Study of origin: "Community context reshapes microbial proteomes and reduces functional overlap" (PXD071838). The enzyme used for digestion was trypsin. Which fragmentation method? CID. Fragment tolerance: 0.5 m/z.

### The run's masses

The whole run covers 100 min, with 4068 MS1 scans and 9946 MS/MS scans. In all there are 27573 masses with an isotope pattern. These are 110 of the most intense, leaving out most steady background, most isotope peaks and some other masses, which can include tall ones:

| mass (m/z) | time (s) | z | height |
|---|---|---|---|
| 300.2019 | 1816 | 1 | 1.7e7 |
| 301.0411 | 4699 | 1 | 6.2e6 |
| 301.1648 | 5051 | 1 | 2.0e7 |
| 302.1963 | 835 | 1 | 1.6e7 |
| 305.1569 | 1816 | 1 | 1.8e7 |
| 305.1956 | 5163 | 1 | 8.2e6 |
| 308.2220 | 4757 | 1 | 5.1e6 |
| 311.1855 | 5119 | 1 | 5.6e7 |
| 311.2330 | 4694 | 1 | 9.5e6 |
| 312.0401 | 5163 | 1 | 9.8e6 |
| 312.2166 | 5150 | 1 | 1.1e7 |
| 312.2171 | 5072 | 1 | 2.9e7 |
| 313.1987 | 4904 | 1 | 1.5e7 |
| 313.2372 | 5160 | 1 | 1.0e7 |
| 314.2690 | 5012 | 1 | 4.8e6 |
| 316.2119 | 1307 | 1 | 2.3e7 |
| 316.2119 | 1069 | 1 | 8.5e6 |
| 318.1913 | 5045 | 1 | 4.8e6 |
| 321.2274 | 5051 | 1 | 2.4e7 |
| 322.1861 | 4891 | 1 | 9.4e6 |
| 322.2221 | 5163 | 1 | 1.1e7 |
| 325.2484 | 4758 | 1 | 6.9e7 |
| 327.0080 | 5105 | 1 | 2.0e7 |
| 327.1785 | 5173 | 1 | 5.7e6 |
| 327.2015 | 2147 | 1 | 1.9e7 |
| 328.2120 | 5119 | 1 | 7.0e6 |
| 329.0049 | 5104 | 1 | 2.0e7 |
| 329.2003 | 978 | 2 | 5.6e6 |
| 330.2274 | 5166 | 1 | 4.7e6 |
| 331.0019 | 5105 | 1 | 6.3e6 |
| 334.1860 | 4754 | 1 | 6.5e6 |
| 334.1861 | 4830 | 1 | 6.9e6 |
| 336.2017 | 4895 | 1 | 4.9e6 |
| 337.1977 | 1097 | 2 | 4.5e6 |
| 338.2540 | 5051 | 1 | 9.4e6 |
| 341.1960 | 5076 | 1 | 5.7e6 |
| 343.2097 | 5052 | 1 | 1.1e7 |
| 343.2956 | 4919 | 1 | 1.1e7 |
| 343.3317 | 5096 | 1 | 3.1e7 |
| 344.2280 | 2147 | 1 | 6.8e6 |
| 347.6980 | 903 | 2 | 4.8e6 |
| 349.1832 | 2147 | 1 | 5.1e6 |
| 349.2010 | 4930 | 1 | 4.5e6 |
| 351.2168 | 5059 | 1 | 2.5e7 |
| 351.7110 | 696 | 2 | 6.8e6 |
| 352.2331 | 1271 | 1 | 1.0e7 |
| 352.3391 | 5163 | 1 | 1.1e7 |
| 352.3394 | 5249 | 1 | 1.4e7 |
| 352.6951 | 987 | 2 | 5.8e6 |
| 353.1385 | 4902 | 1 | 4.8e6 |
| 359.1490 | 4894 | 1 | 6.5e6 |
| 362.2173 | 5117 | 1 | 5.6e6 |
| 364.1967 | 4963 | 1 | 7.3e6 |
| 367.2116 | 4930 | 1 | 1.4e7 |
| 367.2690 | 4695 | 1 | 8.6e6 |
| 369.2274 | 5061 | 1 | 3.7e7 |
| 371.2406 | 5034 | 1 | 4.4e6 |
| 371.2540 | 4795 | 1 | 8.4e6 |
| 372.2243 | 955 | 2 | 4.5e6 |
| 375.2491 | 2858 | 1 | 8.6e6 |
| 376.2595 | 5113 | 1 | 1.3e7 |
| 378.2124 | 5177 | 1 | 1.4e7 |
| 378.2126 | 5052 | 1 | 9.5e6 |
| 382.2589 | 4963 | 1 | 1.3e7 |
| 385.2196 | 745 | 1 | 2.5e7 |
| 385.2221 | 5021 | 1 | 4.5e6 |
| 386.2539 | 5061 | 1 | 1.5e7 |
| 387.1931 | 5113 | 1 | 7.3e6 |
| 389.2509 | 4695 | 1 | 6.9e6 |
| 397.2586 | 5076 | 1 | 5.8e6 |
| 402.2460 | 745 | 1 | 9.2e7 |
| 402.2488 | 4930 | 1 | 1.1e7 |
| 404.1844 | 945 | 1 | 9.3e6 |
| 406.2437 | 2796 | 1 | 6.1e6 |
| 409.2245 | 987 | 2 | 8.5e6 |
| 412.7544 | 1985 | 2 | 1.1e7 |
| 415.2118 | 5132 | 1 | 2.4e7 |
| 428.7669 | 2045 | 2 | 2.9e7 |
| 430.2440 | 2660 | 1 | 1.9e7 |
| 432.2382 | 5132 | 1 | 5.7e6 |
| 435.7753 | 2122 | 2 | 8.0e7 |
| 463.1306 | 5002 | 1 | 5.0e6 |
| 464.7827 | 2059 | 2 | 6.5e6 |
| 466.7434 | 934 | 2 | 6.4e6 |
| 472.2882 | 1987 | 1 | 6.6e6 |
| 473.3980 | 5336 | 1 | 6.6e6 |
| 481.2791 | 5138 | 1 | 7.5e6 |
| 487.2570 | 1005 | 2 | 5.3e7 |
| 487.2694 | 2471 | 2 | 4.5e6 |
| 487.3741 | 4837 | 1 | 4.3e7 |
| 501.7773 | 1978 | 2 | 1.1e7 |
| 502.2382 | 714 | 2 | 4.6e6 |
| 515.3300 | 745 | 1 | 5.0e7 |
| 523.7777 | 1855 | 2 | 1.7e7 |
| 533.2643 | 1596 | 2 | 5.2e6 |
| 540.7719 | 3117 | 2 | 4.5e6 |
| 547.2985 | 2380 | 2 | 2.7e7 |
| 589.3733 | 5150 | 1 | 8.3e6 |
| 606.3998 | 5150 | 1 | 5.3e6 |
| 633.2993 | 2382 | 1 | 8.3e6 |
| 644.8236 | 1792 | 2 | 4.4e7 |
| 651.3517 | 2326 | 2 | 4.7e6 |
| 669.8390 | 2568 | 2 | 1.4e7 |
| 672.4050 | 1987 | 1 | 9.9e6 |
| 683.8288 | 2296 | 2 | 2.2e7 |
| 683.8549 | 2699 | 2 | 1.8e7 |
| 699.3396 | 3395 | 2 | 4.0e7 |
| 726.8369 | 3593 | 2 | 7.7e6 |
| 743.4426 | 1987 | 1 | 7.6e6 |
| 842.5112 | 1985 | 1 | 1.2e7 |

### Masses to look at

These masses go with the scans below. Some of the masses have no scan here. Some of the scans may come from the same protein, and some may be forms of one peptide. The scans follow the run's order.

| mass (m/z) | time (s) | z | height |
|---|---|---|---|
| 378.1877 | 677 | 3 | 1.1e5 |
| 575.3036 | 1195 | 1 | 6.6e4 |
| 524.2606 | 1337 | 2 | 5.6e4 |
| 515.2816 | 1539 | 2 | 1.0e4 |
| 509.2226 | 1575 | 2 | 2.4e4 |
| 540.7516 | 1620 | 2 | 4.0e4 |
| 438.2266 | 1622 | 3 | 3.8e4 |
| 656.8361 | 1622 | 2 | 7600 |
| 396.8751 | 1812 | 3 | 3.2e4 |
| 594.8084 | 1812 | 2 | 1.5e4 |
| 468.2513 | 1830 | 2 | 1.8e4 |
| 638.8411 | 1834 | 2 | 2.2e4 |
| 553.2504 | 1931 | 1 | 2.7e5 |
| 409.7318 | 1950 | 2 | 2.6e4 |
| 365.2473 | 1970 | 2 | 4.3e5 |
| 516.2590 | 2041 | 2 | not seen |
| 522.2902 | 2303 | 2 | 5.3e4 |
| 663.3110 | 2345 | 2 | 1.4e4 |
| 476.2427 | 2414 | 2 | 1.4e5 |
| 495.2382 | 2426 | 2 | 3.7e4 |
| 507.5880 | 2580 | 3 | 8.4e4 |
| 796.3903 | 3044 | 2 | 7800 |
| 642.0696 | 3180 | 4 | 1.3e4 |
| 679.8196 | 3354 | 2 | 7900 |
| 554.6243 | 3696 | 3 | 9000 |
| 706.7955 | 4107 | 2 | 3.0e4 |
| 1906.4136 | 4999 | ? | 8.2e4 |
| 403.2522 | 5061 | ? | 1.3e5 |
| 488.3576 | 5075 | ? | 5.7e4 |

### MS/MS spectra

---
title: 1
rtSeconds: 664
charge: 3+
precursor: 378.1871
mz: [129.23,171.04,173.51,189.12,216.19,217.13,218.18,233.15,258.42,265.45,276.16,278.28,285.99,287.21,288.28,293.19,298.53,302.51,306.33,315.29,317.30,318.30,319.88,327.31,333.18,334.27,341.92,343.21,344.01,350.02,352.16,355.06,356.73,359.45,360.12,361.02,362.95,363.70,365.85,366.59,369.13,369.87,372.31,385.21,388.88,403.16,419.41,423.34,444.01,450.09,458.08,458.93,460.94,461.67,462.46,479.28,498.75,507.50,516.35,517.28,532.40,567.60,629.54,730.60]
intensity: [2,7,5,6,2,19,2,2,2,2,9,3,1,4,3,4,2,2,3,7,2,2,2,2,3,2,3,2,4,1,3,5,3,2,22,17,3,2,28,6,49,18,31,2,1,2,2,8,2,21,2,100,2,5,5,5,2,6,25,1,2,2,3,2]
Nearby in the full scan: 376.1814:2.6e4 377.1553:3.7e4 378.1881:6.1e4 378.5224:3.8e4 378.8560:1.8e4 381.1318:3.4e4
Match: no reliable match

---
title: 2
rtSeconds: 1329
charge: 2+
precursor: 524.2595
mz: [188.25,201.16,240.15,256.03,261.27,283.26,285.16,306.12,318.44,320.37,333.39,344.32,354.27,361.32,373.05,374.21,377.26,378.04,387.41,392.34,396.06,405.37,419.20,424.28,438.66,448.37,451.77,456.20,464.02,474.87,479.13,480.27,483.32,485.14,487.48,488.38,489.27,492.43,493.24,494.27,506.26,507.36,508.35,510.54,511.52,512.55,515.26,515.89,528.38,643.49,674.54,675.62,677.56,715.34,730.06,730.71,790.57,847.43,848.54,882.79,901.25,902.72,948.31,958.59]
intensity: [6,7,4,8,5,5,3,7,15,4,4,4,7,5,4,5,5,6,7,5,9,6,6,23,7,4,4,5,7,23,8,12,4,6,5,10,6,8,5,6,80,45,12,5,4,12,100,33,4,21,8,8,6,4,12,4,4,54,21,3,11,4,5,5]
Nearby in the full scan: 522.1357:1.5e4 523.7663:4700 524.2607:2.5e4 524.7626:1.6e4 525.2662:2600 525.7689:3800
Match: VTGM[Oxidation]DPIGGGK (high)
Peak assignments: {"b2": 201.16, "b3-18": 240.15, "y3": 261.27, "y4": 318.44, "a4": 377.26, "y8^2": 396.06, "b4": 405.37, "y9^2": 424.28, "y10^2": 474.87, "precursor-18^2": 515.26, "y6": 528.38, "y7": 643.49, "y9": 847.43, "y9 M+1": 848.54, "b10": 901.25}

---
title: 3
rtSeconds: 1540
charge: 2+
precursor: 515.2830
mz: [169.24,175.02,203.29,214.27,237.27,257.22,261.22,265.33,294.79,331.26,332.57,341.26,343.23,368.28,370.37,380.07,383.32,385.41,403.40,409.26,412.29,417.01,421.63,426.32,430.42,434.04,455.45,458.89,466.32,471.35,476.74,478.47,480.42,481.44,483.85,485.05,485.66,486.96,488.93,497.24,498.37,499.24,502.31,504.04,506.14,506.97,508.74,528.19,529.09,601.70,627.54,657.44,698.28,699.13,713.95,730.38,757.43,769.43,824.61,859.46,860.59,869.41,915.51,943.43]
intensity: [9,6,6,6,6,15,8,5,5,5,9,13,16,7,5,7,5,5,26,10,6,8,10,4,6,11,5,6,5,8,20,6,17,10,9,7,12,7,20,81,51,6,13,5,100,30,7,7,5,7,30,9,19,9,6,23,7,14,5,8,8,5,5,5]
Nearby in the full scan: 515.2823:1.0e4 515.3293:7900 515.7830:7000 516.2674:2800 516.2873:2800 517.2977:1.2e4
Match: AVEEVVAANK (high)
Peak assignments: {"y2": 261.22, "y4": 403.40, "y8^2": 430.42, "y5": 502.31, "precursor-18^2": 506.14, "b5": 528.19, "b6": 627.54, "b7": 698.28, "b7 M+1": 699.13, "y7": 730.38, "b8": 769.43, "y8": 859.46}

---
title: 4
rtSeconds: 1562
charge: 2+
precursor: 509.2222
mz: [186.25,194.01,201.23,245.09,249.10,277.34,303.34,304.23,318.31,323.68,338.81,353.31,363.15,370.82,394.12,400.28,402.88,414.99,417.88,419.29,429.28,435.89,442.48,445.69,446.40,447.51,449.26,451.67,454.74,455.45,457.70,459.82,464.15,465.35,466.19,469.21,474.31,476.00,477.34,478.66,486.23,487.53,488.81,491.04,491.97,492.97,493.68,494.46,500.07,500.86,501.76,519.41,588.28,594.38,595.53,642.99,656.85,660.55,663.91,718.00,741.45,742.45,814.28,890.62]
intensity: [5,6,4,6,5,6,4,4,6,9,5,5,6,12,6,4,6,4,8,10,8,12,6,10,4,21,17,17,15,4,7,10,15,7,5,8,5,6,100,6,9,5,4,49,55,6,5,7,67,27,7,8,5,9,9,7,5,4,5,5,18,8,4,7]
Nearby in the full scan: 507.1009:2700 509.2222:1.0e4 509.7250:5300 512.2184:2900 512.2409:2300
Match: M[Oxidation]EM[Oxidation]FGSVGK (high)
Peak assignments: {"y2-18": 186.25, "a2": 249.10, "b2": 277.34, "y3": 303.34, "y5-18": 429.28, "y8^2": 435.89, "y5": 447.51, "precursor-18^2": 500.07, "y6": 594.38, "y7": 741.45, "y7 M+1": 742.45, "b7": 814.28}

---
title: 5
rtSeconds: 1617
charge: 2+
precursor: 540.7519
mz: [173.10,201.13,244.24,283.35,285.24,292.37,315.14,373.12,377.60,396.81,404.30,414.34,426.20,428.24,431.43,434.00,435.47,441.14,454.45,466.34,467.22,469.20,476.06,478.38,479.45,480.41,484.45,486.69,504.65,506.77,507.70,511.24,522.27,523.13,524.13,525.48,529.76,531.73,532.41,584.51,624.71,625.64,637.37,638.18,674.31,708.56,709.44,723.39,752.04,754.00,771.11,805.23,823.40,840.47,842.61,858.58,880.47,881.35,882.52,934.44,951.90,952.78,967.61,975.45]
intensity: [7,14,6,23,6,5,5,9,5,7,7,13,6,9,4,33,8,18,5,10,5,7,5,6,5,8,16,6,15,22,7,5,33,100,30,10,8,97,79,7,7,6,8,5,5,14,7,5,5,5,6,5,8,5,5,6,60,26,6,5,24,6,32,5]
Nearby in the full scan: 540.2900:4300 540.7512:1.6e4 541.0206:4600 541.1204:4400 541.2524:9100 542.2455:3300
Match: LSGDANDGFGK (high)
Peak assignments: {"a2": 173.10, "b2": 201.13, "b4": 373.12, "b5-18": 426.20, "y9^2": 441.14, "y10^2": 484.45, "y5": 523.13, "y5 M+1": 524.13, "precursor-18^2": 531.73, "y6": 637.37, "y7": 708.56, "y7 M+1": 709.44, "y8": 823.40, "y9": 880.47, "y9 M+1": 881.35, "b10": 934.44, "y10": 967.61}

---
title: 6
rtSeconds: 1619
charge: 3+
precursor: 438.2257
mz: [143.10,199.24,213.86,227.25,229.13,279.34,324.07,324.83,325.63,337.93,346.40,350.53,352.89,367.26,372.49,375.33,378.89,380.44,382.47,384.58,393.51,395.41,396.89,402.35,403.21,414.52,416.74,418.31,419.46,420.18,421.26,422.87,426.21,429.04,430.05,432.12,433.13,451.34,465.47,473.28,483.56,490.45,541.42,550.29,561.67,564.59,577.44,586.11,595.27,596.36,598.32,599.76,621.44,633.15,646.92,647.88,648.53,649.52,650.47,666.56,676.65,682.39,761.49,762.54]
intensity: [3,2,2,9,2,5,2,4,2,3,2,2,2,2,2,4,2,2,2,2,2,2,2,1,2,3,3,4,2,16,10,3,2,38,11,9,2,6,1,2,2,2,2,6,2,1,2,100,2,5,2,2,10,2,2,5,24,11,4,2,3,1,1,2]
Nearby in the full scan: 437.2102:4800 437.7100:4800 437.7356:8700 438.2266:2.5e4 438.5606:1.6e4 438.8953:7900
Match: AAAEHEGPVYIR (high)
Peak assignments: {"b2": 143.10, "b9^2": 432.12, "y3": 451.34, "y10^2": 586.11, "y11^2": 621.44}

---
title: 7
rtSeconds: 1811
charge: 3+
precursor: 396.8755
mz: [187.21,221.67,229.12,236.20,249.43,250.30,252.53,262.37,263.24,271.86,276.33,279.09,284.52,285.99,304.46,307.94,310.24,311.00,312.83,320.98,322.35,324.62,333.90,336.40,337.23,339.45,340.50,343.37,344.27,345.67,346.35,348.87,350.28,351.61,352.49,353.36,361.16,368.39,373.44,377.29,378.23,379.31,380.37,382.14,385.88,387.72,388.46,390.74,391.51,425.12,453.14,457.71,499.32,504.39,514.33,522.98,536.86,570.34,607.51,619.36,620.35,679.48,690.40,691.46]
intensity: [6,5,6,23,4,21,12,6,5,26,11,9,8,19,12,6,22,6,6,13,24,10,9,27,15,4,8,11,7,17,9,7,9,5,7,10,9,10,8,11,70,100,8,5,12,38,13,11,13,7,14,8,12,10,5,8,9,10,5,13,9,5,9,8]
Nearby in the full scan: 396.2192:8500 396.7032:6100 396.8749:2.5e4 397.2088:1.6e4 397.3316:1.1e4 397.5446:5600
Match: AKDLAADLDEK (fairly high)
Peak assignments: {"b5^2": 250.30, "y2": 276.33, "b6^2": 285.99, "y5^2": 310.24, "b7^2": 343.37, "y6^2": 345.67, "b5": 499.32, "y4": 504.39, "b6": 570.34, "y5": 619.36, "y6": 690.40}

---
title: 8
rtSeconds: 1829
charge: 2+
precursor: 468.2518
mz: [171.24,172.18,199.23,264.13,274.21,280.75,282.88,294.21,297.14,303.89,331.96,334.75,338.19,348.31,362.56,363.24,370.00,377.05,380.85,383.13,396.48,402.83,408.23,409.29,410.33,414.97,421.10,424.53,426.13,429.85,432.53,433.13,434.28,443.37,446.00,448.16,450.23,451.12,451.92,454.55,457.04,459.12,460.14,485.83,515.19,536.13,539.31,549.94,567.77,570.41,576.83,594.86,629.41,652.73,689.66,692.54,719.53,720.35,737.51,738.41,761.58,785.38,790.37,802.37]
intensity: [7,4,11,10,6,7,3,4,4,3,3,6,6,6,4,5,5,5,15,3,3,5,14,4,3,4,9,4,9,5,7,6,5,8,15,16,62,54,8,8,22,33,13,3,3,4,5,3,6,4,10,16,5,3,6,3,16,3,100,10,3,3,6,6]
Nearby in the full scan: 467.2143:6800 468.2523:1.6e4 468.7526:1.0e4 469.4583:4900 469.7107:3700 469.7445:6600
Match: VVNSDFVR (fairly high)
Peak assignments: {"a2": 171.24, "b2": 199.23, "y2": 274.21, "y3": 421.10, "precursor-18^2": 459.12, "b5": 515.19, "y6-18": 719.53, "y6": 737.51, "y6 M+1": 738.41, "b7": 761.58}

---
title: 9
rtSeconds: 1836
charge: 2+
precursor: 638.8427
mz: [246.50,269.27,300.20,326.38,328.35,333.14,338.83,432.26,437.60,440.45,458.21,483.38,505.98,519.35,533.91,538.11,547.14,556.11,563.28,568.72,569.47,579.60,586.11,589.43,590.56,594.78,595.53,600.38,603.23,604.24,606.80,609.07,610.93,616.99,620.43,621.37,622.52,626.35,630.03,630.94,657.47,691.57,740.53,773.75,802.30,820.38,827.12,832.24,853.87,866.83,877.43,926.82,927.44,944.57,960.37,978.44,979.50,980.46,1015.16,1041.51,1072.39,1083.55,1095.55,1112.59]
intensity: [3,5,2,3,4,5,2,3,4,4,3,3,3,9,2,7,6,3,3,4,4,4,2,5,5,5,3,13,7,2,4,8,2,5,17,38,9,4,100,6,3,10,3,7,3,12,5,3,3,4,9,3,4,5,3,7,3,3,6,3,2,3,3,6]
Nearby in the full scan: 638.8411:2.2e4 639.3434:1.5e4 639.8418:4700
Match: ALNTGEATSVSVK (high)
Peak assignments: {"y3": 333.14, "y4": 432.26, "y5": 519.35, "y6": 620.43, "precursor-18^2": 630.03, "b7": 657.47, "y7": 691.57, "y8": 820.38, "y9": 877.43, "b10-17": 927.44, "b10": 944.57, "y10": 978.44, "y10 M+1": 979.50, "b12-18": 1112.59}

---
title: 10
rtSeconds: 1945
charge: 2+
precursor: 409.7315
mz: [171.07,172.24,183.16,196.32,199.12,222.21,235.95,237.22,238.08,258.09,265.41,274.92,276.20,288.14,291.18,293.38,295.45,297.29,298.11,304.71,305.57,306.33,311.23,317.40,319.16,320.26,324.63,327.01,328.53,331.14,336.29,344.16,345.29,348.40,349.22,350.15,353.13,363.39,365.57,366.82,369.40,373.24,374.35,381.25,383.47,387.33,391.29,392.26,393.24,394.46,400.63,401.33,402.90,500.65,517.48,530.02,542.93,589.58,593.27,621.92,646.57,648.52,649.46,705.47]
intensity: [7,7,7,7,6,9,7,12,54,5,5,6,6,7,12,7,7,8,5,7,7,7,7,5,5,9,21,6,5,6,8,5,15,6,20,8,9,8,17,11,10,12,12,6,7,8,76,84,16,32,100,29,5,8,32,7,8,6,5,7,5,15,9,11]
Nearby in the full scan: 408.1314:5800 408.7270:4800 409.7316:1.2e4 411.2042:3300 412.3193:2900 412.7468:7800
Match: LGMTAGIR (high)
Peak assignments: {"b2": 171.07, "y3": 345.29, "precursor-18^2": 400.63, "y5": 517.48, "y6": 648.52, "y7": 705.47}

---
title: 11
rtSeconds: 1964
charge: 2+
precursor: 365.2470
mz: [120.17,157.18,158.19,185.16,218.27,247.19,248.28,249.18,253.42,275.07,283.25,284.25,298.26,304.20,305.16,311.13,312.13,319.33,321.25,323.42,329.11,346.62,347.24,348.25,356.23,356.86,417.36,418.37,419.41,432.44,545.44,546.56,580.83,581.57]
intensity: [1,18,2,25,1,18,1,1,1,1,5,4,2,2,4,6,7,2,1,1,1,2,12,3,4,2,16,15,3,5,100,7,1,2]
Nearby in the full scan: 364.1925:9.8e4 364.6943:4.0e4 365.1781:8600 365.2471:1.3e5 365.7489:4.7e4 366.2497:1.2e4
Match: AILLTAK (low)
Peak assignments: {"a2": 157.18, "b2": 185.16, "b3": 298.26, "y3": 319.33, "precursor-18^2": 356.23, "y4": 432.44, "y5": 545.44, "y5 M+1": 546.56}

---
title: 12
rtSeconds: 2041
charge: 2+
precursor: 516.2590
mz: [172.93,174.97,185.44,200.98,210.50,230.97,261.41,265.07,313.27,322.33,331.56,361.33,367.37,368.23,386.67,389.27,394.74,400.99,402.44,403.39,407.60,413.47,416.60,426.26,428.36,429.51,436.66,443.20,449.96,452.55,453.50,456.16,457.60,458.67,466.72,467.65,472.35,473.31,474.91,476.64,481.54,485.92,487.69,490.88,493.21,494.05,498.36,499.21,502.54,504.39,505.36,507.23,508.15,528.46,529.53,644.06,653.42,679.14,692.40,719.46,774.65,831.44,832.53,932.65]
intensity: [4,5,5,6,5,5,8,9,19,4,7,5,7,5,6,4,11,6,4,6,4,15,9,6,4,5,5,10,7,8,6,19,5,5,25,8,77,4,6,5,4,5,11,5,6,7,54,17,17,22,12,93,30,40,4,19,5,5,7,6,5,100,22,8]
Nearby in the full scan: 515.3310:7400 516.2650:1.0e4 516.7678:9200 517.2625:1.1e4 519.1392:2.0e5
Relative to scan 2, the neutral mass is about 16.00 Da lighter. Recurring here: scan 2's y3 and y6. Moved by the same mass, divided by the ion's charge: that scan's b4 to 389.27, y9 to 831.44, y9^2 to 416.60.
Match: VTGMDPIGGGK (fairly high)
Peak assignments: {"y3": 261.41, "y6^2": 265.07, "y7-18^2": 313.27, "a4": 361.33, "b4": 389.27, "y9^2": 416.60, "b5": 504.39, "precursor-18^2": 507.23, "y6": 528.46, "y6 M+1": 529.53, "y8": 774.65, "y9": 831.44, "y9 M+1": 832.53, "y10": 932.65}

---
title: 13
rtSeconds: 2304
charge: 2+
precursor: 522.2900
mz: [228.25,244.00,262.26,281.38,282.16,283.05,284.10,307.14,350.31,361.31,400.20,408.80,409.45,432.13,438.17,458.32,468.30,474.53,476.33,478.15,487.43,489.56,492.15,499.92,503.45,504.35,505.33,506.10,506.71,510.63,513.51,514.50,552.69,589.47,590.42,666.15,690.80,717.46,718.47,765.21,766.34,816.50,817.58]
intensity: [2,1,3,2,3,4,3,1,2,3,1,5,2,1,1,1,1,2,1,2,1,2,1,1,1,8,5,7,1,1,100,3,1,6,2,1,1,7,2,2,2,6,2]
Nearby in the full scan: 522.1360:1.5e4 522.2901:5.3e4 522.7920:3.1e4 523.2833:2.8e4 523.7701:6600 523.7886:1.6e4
Match: QVVQDLVDK (high)
Peak assignments: {"y2": 262.26, "y3": 361.31, "y7^2": 408.80, "precursor-18^2": 513.51, "y5": 589.47, "y5 M+1": 590.42, "y6": 717.46, "y6 M+1": 718.47, "y7": 816.50, "y7 M+1": 817.58}

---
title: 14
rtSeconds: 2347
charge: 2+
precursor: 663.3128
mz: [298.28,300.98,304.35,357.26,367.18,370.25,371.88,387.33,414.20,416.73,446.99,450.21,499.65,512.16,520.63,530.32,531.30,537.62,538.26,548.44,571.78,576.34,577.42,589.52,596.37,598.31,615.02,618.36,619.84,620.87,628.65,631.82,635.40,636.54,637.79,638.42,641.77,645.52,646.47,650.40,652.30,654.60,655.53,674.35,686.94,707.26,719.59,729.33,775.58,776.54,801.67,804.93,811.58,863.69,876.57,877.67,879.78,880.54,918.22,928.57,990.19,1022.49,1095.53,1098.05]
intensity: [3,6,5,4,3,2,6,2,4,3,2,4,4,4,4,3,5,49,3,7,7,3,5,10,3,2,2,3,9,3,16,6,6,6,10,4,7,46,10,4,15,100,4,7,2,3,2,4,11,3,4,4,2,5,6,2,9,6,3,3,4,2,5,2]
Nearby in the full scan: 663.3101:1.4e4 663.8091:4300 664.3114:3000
Match: FSTNTTPSWER (high)
Peak assignments: {"y2": 304.35, "b4": 450.21, "y9-18^2": 537.62, "y4": 577.42, "b6-17": 635.40, "b6": 652.30, "precursor-18^2": 654.60, "y6": 775.58, "y6 M+1": 776.54, "y7": 876.57, "y7 M+1": 877.67, "b9": 1022.49}

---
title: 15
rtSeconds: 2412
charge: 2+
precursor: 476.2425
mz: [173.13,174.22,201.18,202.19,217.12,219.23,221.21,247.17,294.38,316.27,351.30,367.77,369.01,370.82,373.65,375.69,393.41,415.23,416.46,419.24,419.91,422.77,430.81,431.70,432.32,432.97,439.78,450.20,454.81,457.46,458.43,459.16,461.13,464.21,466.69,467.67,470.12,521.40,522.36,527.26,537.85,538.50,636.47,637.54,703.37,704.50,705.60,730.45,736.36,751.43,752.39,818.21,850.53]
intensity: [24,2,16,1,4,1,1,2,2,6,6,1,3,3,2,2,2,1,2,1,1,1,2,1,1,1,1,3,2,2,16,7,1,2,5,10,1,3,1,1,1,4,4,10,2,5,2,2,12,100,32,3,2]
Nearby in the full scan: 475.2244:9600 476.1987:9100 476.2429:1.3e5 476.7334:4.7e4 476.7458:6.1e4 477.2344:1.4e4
Match: TVDDAVFGK (high)
Peak assignments: {"a2": 173.13, "b2": 201.18, "b3": 316.27, "y3": 351.30, "y4": 450.20, "precursor-18^2": 467.67, "y5": 521.40, "y5 M+1": 522.36, "y6": 636.47, "y7": 751.43, "y7 M+1": 752.39}

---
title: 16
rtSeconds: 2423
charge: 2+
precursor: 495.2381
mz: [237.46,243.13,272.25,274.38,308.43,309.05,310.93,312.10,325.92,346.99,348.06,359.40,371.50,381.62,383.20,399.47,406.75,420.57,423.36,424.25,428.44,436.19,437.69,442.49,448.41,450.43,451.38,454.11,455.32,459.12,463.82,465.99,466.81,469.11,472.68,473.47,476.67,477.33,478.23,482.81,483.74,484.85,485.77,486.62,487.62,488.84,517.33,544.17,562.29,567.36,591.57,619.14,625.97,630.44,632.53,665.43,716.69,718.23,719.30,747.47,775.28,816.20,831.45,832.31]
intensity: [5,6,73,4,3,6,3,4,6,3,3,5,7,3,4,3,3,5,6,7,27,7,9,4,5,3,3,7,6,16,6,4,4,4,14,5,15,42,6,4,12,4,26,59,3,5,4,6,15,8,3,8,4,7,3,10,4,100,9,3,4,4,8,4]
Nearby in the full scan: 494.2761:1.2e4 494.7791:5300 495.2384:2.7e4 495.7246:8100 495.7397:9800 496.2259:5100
Match: [Gln->pyro-Glu]-QADTYGVPR (fairly high)
Peak assignments: {"y2": 272.25, "y4": 428.44, "precursor-18^2": 486.62, "b5-18": 544.17, "b5": 562.29, "b7": 718.23, "b7 M+1": 719.30}

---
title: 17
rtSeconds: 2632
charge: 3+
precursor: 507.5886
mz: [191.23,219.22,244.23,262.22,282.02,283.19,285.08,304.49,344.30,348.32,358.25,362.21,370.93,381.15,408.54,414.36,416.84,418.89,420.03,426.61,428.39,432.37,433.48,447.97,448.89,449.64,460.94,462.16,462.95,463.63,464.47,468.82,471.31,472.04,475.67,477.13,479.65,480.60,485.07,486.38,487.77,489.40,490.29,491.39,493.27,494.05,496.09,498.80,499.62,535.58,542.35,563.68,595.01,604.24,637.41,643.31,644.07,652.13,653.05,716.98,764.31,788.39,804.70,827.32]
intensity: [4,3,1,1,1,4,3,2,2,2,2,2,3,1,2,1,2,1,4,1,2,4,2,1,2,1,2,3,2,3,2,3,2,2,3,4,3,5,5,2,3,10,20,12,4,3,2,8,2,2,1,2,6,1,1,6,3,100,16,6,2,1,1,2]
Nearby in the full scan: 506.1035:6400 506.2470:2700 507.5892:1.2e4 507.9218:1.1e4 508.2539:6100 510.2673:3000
Match: none found

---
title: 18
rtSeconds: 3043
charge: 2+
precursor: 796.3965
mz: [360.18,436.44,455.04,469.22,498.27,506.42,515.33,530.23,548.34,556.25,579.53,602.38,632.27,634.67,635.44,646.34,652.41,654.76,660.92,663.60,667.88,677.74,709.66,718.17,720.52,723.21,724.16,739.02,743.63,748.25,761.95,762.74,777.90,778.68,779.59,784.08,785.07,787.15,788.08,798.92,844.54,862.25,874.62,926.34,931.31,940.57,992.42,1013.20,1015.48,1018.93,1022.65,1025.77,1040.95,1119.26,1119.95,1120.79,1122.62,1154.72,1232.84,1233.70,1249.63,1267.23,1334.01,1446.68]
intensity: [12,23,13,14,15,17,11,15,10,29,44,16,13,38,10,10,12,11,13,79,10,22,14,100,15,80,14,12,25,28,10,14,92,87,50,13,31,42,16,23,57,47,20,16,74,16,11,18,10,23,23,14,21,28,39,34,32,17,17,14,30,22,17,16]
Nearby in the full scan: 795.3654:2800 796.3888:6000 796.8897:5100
Match: EETITSSPLGSDLDK (fairly high)
Peak assignments: {"b3": 360.18, "b5-18": 556.25, "y6": 634.67, "b7": 748.25, "precursor-18^2": 787.15, "y8": 844.54, "y9": 931.31, "b9-18": 940.57, "b10": 1015.48, "y11": 1119.95, "y11 M+1": 1120.79, "y12": 1232.84, "y12 M+1": 1233.70, "y13": 1334.01}

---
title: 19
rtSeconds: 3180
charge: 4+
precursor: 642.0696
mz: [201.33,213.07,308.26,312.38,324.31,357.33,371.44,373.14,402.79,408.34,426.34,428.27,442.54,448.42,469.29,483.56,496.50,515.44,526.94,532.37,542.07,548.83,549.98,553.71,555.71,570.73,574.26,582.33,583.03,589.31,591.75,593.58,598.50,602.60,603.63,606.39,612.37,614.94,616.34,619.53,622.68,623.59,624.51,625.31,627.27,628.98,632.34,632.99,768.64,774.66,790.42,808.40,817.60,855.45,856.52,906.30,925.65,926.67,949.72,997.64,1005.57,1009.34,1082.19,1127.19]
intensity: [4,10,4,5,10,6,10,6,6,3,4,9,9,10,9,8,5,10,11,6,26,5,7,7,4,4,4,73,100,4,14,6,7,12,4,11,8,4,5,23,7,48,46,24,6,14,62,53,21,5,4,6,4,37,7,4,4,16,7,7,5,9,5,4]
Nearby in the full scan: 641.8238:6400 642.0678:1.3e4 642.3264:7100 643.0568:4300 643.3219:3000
Match: not identified

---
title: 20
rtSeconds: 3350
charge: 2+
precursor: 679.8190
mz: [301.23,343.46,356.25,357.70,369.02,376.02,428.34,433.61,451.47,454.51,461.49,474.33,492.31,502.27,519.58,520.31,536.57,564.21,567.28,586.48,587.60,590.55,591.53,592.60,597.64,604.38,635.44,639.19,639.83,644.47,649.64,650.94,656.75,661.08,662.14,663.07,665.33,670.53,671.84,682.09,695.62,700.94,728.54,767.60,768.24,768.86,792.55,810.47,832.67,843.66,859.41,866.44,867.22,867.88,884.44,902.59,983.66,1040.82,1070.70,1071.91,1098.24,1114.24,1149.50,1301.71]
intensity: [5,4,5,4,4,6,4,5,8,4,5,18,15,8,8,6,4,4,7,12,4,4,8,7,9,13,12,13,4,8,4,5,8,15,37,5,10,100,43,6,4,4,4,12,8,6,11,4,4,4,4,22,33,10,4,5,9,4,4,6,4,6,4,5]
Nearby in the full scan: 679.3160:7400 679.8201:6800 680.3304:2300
Match: ADTGFVDYINDK isolated at M+1 (low)
Peak assignments: {"b5-18": 474.33, "b5": 492.31, "y10^2": 586.48, "b6": 591.53, "precursor-18^2": 670.53, "y6": 767.60, "y7": 866.44, "y9": 1070.70}

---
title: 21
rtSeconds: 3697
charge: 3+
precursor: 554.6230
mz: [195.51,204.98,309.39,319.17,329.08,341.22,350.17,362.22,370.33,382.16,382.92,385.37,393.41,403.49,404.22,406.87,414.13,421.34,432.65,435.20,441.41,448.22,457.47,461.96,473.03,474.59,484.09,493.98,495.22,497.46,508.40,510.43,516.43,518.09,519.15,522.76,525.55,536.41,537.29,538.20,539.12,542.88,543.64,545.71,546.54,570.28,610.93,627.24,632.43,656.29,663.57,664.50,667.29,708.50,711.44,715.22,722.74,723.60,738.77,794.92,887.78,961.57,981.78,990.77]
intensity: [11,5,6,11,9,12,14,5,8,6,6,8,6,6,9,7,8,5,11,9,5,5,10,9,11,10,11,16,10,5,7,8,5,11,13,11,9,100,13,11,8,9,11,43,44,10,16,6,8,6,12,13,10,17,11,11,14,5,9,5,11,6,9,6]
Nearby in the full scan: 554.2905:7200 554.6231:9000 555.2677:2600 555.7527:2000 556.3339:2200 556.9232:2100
Match: unknown

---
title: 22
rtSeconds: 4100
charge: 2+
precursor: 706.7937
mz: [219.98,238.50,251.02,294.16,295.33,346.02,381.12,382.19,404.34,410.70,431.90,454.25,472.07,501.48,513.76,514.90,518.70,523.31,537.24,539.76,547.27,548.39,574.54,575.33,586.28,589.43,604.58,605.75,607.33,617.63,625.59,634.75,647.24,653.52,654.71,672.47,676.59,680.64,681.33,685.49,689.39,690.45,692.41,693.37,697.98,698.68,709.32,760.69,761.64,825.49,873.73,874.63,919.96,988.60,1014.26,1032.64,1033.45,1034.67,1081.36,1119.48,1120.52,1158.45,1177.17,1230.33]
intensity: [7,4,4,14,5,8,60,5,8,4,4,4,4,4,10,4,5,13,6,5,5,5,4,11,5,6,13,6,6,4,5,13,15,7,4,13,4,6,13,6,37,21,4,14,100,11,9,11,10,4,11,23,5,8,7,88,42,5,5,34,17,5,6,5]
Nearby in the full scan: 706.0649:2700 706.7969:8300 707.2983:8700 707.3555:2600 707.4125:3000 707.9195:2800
Match: unknown

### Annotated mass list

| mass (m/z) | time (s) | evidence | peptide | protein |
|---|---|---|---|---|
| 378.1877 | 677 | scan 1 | not assigned | - |
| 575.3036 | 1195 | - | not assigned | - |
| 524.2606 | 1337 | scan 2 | VTGM[Oxidation]DPIGGGK | Elongation factor G (A0A1M5ZJ88) |
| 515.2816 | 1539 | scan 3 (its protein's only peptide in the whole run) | AVEEVVAANK | branched-chain-amino-acid transaminase (A0A1M5ZF97) (rests on one peptide) |
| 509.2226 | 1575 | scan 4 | M[Oxidation]EM[Oxidation]FGSVGK | Fructose-bisphosphate aldolase, class II (A0A1M5ZPN4) |
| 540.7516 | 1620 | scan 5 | LSGDANDGFGK | Glutamate synthase (Ferredoxin) (A0A1M6FDK2) |
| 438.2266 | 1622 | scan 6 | AAAEHEGPVYIR | Transketolase (A0A1M5V571) |
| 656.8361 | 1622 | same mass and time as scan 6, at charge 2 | AAAEHEGPVYIR | Transketolase (A0A1M5V571) |
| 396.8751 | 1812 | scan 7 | AKDLAADLDEK | Electron transfer flavoprotein alpha subunit (A0A1M6DFY9) |
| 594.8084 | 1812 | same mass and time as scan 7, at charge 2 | AKDLAADLDEK | Electron transfer flavoprotein alpha subunit (A0A1M6DFY9) |
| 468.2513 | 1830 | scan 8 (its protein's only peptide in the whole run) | VVNSDFVR | asnS (rests on one peptide) |
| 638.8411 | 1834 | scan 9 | ALNTGEATSVSVK | Glutamate synthase (Ferredoxin) (A0A1M6FDK2) |
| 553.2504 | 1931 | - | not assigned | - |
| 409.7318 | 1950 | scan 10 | LGMTAGIR | Fructose-bisphosphate aldolase (A0A1M5ZZD1) |
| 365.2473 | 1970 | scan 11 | AILLTAK (uncertain) | Fructose-bisphosphate aldolase, class II (A0A1M5ZPN4), if the peptide is right |
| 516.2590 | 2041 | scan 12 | VTGMDPIGGGK | Elongation factor G (A0A1M5ZJ88) |
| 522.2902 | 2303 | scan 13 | QVVQDLVDK | Elongation factor G (A0A1M5ZJ88) |
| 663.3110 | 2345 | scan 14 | FSTNTTPSWER | Glutamate synthase (Ferredoxin) (A0A1M6FDK2) |
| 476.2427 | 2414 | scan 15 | TVDDAVFGK | MBG domain-containing protein (A0A1M6GV77) |
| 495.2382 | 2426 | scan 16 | [Gln->pyro-Glu]-QADTYGVPR | fusA |
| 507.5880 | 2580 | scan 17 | not assigned | - |
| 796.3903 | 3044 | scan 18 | EETITSSPLGSDLDK | Glutamate synthase (Ferredoxin) (A0A1M6FDK2) |
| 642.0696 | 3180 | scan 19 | not assigned | - |
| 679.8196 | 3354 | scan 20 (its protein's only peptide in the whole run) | ADTGFVDYINDK isolated at M+1 (only a guess) | Fructuronate reductase (A0A1M5YUR6), if the peptide is right (rests on one peptide) |
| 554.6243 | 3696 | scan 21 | not assigned | - |
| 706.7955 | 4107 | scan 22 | not assigned | - |
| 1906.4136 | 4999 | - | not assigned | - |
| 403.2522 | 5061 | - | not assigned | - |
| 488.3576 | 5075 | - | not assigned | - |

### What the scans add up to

- Scans 2, 12 and 13: 2 peptides of Elongation factor G (SAMN02745229_02341, A0A1M5ZJ88, Butyrivibrio fibrisolvens). These scans cover residues 145-153 and 624-634 of its 697 residues.
- Scans 5, 9, 14 and 18: 4 peptides of Glutamate synthase (Ferredoxin) (SAMN02745229_03895, A0A1M6FDK2, Butyrivibrio fibrisolvens). These scans cover residues 231-241, 268-282, 1243-1255 and 1308-1318 of its 1515 residues.